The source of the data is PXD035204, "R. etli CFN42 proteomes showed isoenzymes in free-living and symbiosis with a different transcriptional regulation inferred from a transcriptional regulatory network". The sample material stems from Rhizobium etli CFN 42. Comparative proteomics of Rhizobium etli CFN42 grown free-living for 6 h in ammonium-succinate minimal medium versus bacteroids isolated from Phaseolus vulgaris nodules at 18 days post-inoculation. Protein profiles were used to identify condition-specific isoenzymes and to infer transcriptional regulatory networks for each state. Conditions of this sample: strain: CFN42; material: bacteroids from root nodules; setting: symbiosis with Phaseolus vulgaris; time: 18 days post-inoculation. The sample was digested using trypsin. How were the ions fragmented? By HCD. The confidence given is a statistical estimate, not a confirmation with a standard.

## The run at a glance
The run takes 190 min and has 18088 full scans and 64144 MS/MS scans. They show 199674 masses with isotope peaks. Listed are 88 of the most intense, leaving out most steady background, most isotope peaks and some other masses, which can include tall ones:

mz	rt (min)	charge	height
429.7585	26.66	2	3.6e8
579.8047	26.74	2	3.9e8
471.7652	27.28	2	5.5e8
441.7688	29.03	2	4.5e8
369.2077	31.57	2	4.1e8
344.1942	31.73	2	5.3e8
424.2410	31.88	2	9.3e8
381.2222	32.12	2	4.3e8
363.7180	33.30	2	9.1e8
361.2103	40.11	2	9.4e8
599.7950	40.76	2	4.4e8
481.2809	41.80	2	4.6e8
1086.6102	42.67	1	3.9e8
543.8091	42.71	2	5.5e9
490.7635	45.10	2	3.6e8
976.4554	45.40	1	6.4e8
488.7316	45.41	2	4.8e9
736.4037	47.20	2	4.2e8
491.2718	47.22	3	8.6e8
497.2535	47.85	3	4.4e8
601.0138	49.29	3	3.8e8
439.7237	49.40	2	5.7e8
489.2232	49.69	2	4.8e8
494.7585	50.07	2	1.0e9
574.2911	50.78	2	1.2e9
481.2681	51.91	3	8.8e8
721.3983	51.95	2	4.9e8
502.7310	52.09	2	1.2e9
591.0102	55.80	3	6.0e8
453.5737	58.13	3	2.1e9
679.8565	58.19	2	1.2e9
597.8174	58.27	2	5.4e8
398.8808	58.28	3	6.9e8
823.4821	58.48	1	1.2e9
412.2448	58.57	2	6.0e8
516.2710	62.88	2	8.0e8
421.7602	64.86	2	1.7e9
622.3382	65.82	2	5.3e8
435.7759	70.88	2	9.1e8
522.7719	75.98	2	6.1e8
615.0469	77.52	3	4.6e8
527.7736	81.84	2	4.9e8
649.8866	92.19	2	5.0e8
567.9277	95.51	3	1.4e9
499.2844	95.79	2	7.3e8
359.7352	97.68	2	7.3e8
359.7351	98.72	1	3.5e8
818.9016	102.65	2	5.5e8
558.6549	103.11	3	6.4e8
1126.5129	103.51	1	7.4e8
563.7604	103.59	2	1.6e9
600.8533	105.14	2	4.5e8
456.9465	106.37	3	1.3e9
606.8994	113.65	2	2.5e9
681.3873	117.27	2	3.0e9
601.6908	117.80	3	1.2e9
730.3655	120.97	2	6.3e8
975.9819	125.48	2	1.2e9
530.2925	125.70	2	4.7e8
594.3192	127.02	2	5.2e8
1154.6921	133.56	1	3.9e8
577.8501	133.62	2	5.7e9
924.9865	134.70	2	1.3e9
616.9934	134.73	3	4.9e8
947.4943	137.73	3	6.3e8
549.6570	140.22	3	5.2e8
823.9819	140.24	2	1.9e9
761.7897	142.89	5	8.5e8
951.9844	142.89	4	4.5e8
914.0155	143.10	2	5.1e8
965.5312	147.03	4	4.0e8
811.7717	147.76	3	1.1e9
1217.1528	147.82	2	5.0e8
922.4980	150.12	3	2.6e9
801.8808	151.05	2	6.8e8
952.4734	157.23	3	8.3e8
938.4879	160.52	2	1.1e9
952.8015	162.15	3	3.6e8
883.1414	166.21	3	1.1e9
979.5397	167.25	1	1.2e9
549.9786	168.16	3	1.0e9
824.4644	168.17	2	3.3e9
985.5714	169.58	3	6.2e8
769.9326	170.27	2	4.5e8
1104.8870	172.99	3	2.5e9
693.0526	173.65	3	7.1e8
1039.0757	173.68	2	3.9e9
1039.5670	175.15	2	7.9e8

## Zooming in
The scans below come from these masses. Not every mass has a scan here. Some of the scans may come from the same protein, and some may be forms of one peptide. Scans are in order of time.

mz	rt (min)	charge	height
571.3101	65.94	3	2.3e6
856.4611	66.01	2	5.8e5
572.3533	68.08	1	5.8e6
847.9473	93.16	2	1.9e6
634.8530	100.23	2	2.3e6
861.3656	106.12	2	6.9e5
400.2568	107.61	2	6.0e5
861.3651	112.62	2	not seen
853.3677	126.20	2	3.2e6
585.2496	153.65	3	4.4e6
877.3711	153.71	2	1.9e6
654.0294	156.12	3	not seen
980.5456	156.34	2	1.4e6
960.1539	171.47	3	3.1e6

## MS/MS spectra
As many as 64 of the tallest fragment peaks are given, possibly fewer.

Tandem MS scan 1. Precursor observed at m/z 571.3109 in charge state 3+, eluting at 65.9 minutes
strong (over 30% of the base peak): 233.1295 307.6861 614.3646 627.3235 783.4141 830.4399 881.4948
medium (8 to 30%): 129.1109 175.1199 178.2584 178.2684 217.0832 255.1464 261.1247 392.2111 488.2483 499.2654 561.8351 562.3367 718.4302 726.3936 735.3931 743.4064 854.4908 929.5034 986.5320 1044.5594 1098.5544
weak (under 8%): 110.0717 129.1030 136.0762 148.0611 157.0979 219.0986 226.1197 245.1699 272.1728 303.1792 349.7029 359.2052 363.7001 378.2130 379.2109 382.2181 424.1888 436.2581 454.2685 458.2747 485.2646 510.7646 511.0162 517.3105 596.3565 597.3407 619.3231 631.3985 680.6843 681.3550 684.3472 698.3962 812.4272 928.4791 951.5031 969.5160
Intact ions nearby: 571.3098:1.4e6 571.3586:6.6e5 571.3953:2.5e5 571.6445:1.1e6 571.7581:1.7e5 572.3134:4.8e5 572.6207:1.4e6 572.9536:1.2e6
Hits:
#1 QRVDQVGVSEPTIQR	0.99
From: Multifunctional fusion protein (secD1, Q2KCI9)
Assignments: int. VG-CO (129.1030); int. VG (157.0979); y(1) (175.1199); int. SE (217.0832); y(2) (303.1792); y(5)²⁺ (307.6861); b(6)²⁺ (363.7001); b(7)²⁺ (392.2111); b(9)²⁺ (485.2646); b(4) (499.2654); y(4) (517.3105); y(5)-H2O (596.3565); y(5)-NH3 (597.3407); y(5) (614.3646); b(5) (627.3235); a(6) (698.3962); b(6) (726.3936); y(6) (743.4064); b(7) (783.4141); y(7)-H2O (812.4272); y(7) (830.4399); y(8) (929.5034); b(9)-H2O (951.5031); b(9) (969.5160); y(9) (986.5320); b(10) (1098.5544)

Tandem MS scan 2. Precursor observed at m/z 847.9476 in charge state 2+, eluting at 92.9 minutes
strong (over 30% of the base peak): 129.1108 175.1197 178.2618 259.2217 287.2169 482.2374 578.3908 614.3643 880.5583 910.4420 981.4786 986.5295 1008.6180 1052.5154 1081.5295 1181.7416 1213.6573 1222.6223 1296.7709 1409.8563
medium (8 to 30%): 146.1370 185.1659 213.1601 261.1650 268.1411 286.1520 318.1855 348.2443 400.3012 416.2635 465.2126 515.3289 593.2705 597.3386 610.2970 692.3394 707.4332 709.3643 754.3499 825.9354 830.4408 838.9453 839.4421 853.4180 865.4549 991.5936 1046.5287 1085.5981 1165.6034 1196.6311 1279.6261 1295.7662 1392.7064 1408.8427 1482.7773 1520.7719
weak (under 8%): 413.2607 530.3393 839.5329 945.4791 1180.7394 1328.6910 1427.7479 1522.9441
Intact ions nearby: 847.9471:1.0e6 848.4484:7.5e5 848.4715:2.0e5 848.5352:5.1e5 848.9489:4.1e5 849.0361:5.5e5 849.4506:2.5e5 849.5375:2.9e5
Compared with scan 1, the neutral mass is about 17.03 Da lighter. Recurring here: scan 1's y(1), y(5), y(7) and y(9). Moved by the same mass: that scan's b(4) to 482.2374, b(5) to 610.2970, b(6) to 709.3643, b(10) to 1081.5295.
Hits:
#1 [Gln->pyro-Glu]-QRVDQVGVSEPTIQR	0.99
From: Multifunctional fusion protein (secD1, Q2KCI9)
Assignments: y(1) (175.1197); b(2) (268.1411); y(2)-NH3 (286.1520); y(3) (416.2635); b(4)-NH3 (465.2126); b(4) (482.2374); b(5)-NH3 (593.2705); y(5)-NH3 (597.3386); b(5) (610.2970); y(5) (614.3643); b(6)-NH3 (692.3394); b(6) (709.3643); y(7) (830.4408); prec-H2O²⁺ (838.9453); prec-NH3²⁺ (839.4421); b(8) (865.4549); y(9) (986.5295); b(10) (1081.5295); y(10) (1085.5981); y(11)-NH3 (1196.6311); y(11) (1213.6573); b(12) (1279.6261); y(12) (1328.6910); b(13) (1392.7064); y(13) (1427.7479); b(14) (1520.7719)

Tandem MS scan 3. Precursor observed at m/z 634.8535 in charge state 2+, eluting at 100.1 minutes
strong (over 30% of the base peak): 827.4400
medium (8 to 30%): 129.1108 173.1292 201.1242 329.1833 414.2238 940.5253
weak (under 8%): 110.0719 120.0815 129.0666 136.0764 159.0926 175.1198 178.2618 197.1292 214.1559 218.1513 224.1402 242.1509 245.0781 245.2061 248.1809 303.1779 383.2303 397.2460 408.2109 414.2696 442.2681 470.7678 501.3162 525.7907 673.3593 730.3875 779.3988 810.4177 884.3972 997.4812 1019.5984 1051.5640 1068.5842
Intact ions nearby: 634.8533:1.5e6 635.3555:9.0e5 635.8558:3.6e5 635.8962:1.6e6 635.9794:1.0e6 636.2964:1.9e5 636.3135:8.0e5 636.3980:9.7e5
Hits:
#1 SLQLPGGDAGVVR	0.99
From: Phosphoribosylformylglycinamidine synthase subunit PurL (purL, Q2K7X0)
Assignments: int. AG (129.0666); a(2) (173.1292); y(1) (175.1198); b(2) (201.1242); int. LQ-CO (214.1559); int. LQ (242.1509); b(3) (329.1833); y(9)²⁺ (414.2238); a(4) (414.2696); b(4) (442.2681); y(10)²⁺ (470.7678); y(5) (501.3162); y(11)-H2O²⁺ (525.7907); y(7) (673.3593); y(8) (730.3875); y(9)-NH3 (810.4177); y(9) (827.4400); y(10) (940.5253); y(11)-NH3 (1051.5640); y(11) (1068.5842)

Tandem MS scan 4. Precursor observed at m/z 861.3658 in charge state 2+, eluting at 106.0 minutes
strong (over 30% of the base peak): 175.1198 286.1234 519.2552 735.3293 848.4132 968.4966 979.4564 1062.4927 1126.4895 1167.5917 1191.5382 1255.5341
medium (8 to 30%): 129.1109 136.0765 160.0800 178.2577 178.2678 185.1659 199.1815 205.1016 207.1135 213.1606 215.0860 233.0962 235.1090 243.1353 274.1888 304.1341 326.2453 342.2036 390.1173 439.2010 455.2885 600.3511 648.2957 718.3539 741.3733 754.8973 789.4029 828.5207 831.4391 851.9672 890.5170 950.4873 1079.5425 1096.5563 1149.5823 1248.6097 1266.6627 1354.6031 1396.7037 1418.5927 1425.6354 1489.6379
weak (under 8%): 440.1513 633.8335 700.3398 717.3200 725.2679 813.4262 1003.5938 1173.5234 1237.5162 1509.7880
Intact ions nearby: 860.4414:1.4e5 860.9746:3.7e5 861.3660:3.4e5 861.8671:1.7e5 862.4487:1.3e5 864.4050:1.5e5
Hits:
#1 MTAYEM[Oxidation]MLSESQER	0.99
From: Phosphoribosylformylglycinamidine synthase subunit PurL (purL, Q2K7X0)
Assignments: Y immonium (136.0765); y(1) (175.1198); a(2) (205.1016); int. AY-CO (207.1135); b(2)-H2O (215.0860); b(2) (233.0962); int. AY (235.1090); b(3)-H2O (286.1234); b(3) (304.1341); int. YEM[Oxidation] (440.1513); y(4) (519.2552); y(5) (648.2957); y(6)-H2O (717.3200); b(6)-H2O (725.2679); y(6) (735.3293); y(7) (848.4132); y(8) (979.4564); y(9)-CH4SO (1062.4927); y(9) (1126.4895); y(10)-CH4SO (1191.5382); y(10)-H2O (1237.5162); y(10) (1255.5341); y(11)-CH4SO (1354.6031); y(11) (1418.5927); y(12)-CH4SO (1425.6354); y(12) (1489.6379)

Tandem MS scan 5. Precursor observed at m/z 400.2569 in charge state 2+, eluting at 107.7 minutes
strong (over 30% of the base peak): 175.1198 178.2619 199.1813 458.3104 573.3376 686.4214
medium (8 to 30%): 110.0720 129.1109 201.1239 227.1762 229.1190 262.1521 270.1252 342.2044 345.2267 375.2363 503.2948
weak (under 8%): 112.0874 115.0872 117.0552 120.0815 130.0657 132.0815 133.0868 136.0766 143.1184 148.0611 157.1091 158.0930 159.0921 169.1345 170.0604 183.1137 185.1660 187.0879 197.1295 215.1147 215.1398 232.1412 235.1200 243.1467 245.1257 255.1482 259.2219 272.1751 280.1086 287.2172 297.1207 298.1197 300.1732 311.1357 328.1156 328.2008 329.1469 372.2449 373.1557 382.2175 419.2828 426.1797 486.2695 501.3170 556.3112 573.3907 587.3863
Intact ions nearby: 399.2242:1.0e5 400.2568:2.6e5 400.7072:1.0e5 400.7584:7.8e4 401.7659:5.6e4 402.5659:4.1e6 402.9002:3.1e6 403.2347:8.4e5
Hits:
#1 ILDLIGR	0.90
#2 LLDIIGR	0.10
Mass alone cannot separate the I and L versions.
From: Phosphoribosylformylglycinamidine synthase subunit PurL (purL, Q2K7X0)
Assignments for the leading candidate: R-NH3 immonium (112.0874); y(1)-H2O (157.1091); y(1)-NH3 (158.0930); y(1) (175.1198); a(2) (199.1813); int. LD-CO (201.1239); y(2)-NH3 (215.1147); b(2) (227.1762); int. LD (229.1190); y(2) (232.1412); y(3)-NH3 (328.2008); b(3) (342.2044); y(3) (345.2267); y(4) (458.3104); y(5)-NH3 (556.3112); y(5) (573.3376); y(6) (686.4214)

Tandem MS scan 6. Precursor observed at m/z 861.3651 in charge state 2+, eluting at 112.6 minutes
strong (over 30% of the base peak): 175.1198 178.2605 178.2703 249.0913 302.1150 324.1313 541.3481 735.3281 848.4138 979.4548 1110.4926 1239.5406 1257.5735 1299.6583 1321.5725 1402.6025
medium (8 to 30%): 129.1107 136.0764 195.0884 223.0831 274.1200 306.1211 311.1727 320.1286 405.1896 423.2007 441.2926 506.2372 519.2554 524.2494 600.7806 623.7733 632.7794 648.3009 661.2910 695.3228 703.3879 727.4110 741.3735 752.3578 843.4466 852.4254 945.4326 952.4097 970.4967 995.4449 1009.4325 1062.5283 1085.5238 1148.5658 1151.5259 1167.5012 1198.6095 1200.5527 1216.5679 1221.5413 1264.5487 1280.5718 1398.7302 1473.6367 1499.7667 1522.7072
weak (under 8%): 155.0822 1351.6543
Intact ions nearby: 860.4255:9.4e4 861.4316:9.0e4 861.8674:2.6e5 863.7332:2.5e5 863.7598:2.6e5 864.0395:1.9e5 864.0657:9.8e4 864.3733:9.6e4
The same precursor as scan 4, but 7 min later. A modification may sit on another residue here, which would move the fragments between the two sites. Recurring here: scan 4's y(1), y(4), y(5), y(6), y(7) and y(8).
Hits:
#1 M[Oxidation]TAYEMMLSESQER	0.99
From: Phosphoribosylformylglycinamidine synthase subunit PurL (purL, Q2K7X0)
Assignments: Y immonium (136.0764); y(1) (175.1198); b(2) (249.0913); b(3)-H2O (302.1150); b(3) (320.1286); y(4) (519.2554); y(5) (648.3009); y(6) (735.3281); y(7) (848.4138); y(8) (979.4548); y(9) (1110.4926); y(10) (1239.5406); y(11) (1402.6025); y(12) (1473.6367)

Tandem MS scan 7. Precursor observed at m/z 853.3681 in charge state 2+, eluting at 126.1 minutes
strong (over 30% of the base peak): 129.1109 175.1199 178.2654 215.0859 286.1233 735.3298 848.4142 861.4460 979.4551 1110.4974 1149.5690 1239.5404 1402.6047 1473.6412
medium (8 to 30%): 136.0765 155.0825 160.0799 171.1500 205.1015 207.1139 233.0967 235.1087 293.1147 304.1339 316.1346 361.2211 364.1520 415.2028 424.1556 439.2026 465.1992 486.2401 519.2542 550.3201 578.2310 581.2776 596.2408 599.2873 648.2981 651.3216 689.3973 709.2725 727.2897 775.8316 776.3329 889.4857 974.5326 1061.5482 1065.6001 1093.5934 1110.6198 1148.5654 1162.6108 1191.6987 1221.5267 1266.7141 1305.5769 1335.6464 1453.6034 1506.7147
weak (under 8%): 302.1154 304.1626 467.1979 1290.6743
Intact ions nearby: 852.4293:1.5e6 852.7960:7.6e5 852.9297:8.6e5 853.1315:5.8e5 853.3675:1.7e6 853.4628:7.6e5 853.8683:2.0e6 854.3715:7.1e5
Compared with scan 6, this peptide measures about 15.99 Da lighter. The peaks in common include that scan's y(5), y(6), y(7), y(8), y(9), y(10), y(11) and y(12). Shifted by that mass: that scan's b(2) to 233.0967, b(3) to 304.1339.
Hits:
#1 MTAYEMMLSESQER	0.99
From: Phosphoribosylformylglycinamidine synthase subunit PurL (purL, Q2K7X0)
Assignments: Y immonium (136.0765); y(1) (175.1199); a(2) (205.1015); int. AY-CO (207.1139); b(2)-H2O (215.0859); b(2) (233.0967); int. AY (235.1087); b(3)-H2O (286.1233); int. YE (293.1147); b(3) (304.1339); y(2) (304.1626); int. AYE (364.1520); int. YEM (424.1556); a(4) (439.2026); int. TAYE (465.1992); b(4) (467.1979); y(4) (519.2542); b(5)-H2O (578.2310); b(5) (596.2408); y(5) (648.2981); b(6)-H2O (709.2725); y(6) (735.3298); y(7) (848.4142); y(8) (979.4551); y(9) (1110.4974); y(10)-H2O (1221.5267); y(10) (1239.5404); y(11) (1402.6047); y(12) (1473.6412)

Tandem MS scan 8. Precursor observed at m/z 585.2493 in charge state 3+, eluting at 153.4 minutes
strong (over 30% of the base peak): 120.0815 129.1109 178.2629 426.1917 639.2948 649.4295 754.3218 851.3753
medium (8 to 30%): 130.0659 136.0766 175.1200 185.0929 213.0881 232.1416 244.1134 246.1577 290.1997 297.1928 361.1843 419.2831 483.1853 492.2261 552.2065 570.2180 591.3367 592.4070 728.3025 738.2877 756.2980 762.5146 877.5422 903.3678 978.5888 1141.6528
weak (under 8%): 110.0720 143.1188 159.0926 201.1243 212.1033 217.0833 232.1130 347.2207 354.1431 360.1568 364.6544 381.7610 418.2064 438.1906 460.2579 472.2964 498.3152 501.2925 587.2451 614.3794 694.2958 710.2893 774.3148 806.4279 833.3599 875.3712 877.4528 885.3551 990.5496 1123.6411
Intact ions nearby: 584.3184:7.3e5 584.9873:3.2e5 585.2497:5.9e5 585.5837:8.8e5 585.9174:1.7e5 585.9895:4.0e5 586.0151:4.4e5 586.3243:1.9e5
Hits:
#1 DTHESWFPDFMEGR	0.99
From: Phosphoribosylformylglycinamidine synthase subunit PurL (purL, Q2K7X0)
Assignments: H immonium (110.0720); F immonium (120.0815); W immonium (159.0926); y(1) (175.1200); int. PD-CO (185.0929); int. PD (213.0881); b(2) (217.0833); y(2) (232.1416); b(3) (354.1431); int. FPD (360.1568); y(3) (361.1843); y(7)²⁺ (426.1917); b(4) (483.1853); y(4) (492.2261); b(5)-H2O (552.2065); b(5) (570.2180); y(5) (639.2948); a(6) (728.3025); b(6)-H2O (738.2877); y(6) (754.3218); b(6) (756.2980); y(7)-H2O (833.3599); y(7) (851.3753); a(7) (875.3712); b(7)-H2O (885.3551); b(7) (903.3678)

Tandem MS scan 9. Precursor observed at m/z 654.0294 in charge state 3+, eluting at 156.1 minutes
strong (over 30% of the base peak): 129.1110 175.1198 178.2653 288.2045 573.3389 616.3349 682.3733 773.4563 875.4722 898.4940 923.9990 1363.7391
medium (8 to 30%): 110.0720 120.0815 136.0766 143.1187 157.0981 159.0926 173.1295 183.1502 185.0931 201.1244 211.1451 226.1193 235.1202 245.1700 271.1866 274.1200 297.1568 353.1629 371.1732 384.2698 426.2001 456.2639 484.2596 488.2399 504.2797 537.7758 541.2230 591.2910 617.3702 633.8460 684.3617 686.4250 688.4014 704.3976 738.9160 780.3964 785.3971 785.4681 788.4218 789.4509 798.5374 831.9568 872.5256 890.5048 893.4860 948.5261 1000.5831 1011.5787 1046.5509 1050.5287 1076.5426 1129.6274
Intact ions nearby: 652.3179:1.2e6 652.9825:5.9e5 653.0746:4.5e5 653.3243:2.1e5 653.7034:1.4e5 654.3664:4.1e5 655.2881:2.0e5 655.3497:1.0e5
Hits:
#1 IPSWLPHEQVSLGLDLR	0.60
#2 LPSWLPHEQVSLGLDLR	0.35
Mass alone cannot separate the I and L versions.
From: Multifunctional fusion protein (secD1, Q2KCI9)
Assignments for the leading candidate: H immonium (110.0720); int. PS-CO (157.0981); W immonium (159.0926); int. SL-CO (173.1295); y(1) (175.1198); a(2) (183.1502); int. PS (185.0931); int. SL (201.1244); b(2) (211.1451); int. PH (235.1202); int. SW (274.1200); y(2) (288.2045); int. PSW-H2O (353.1629); int. PSW (371.1732); a(4) (456.2639); b(4) (484.2596); y(5) (573.3389); int. PHEQV (591.2910); y(16)³⁺ (616.3349); y(11)²⁺ (633.8460); y(12)²⁺ (682.3733); y(6) (686.4250); y(13)²⁺ (738.9160); y(7) (773.4563); y(14)²⁺ (831.9568); y(8) (872.5256); y(15)²⁺ (875.4722); b(16)²⁺ (893.4860); y(16)²⁺ (923.9990); y(9) (1000.5831); y(10) (1129.6274); y(12) (1363.7391)

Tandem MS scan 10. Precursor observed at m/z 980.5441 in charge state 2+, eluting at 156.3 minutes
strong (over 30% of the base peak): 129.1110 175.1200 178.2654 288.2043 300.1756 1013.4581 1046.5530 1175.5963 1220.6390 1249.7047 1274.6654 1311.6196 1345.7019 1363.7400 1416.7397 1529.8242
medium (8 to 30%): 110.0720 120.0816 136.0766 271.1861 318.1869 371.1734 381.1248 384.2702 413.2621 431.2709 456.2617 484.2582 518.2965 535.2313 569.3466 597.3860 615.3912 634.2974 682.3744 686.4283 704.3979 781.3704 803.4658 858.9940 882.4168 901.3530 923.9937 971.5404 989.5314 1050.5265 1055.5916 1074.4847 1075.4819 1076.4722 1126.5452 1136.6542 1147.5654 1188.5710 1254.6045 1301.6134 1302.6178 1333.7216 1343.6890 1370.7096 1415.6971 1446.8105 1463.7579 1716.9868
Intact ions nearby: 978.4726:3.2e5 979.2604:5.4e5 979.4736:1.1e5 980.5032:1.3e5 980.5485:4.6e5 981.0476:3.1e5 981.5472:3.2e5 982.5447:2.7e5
Hits:
#1 IPSWLPHEQVSLGLDLR	0.55
#2 LPSWLPHEQVSLGLDLR	0.35
Mass alone cannot separate the I and L versions.
From: Multifunctional fusion protein (secD1, Q2KCI9)
Assignments for the leading candidate: H immonium (110.0720); y(1) (175.1200); y(2) (288.2043); int. PSW (371.1734); a(4) (456.2617); b(4) (484.2582); y(12)²⁺ (682.3744); y(6) (686.4283); y(16)²⁺ (923.9937); prec-H2O²⁺ (971.5404); b(11) (1274.6654); y(12) (1363.7400); b(12)-NH3 (1370.7096)

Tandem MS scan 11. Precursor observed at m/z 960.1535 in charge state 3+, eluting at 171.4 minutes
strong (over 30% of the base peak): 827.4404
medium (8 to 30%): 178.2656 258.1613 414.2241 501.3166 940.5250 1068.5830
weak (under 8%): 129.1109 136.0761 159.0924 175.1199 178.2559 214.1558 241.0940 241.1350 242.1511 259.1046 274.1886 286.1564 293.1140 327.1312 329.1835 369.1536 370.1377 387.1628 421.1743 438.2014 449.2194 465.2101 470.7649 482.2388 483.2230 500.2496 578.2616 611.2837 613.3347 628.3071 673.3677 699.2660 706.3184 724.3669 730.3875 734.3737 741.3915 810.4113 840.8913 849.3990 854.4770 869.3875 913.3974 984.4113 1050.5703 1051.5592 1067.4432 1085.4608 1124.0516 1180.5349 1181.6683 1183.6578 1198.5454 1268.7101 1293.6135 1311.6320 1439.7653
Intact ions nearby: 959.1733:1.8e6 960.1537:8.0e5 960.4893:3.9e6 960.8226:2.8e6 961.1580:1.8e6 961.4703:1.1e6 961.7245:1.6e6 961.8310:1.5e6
Compared with scan 3, this peptide measures about 1609.75 Da heavier. Shared peaks include that scan's y(5), y(7), y(8), y(9), y(9)²⁺, y(10), y(10)²⁺ and y(11).
Hits:
#1 WVYEQYDTLIQGNSLQLPGGDAGVVR	0.99
From: Phosphoribosylformylglycinamidine synthase subunit PurL (purL, Q2K7X0)
Assignments: Y immonium (136.0761); W immonium (159.0924); y(1) (175.1199); int. IQ-CO (214.1558); int. GNS-H2O (241.0940); int. IQ (242.1511); a(2) (258.1613); int. GNS (259.1046); y(2) (274.1886); b(2) (286.1564); int. YE (293.1140); int. PGGD (327.1312); int. SLQ (329.1835); int. QGNS (387.1628); y(9)²⁺ (414.2241); int. YEQ (421.1743); b(3) (449.2194); y(10)²⁺ (470.7649); y(5) (501.3166); b(4) (578.2616); y(7) (673.3677); b(5) (706.3184); y(8) (730.3875); y(9)-NH3 (810.4113); y(9) (827.4404); b(6) (869.3875); y(10) (940.5250); b(7) (984.4113); y(11)-H2O (1050.5703); y(11)-NH3 (1051.5592); b(8)-H2O (1067.4432); y(11) (1068.5830); b(8) (1085.4608); b(9)-H2O (1180.5349); y(12) (1181.6683); b(9) (1198.5454); y(13) (1268.7101); b(10)-H2O (1293.6135); b(10) (1311.6320); y(15) (1439.7653)

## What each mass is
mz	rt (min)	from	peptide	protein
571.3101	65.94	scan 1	QRVDQVGVSEPTIQR	secD1
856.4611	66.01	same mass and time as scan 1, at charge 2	QRVDQVGVSEPTIQR	secD1
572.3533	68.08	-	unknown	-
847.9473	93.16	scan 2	[Gln->pyro-Glu]-QRVDQVGVSEPTIQR	secD1
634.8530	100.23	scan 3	SLQLPGGDAGVVR	purL
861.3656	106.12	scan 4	MTAYEM[Oxidation]MLSESQER	purL
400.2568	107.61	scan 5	ILDLIGR	purL
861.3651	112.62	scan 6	M[Oxidation]TAYEMMLSESQER	purL
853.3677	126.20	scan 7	MTAYEMMLSESQER	purL
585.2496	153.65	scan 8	DTHESWFPDFMEGR	purL
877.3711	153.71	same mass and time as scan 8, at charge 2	DTHESWFPDFMEGR	purL
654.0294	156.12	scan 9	IPSWLPHEQVSLGLDLR (I or L uncertain)	secD1
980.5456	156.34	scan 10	IPSWLPHEQVSLGLDLR (I or L uncertain)	secD1
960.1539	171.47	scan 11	WVYEQYDTLIQGNSLQLPGGDAGVVR	purL

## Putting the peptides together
- Scans 1, 2, 9 and 10: 2 peptides of Multifunctional fusion protein (secD1, Q2KCI9). These scans cover residues 35-51 and 168-182 of its 849 residues.
- Scans 3, 4, 5, 6, 7, 8 and 11: 5 peptides of Phosphoribosylformylglycinamidine synthase subunit PurL (purL, Q2K7X0). These scans cover residues 27-33, 304-317, 419-444 and 724-737 of its 743 residues.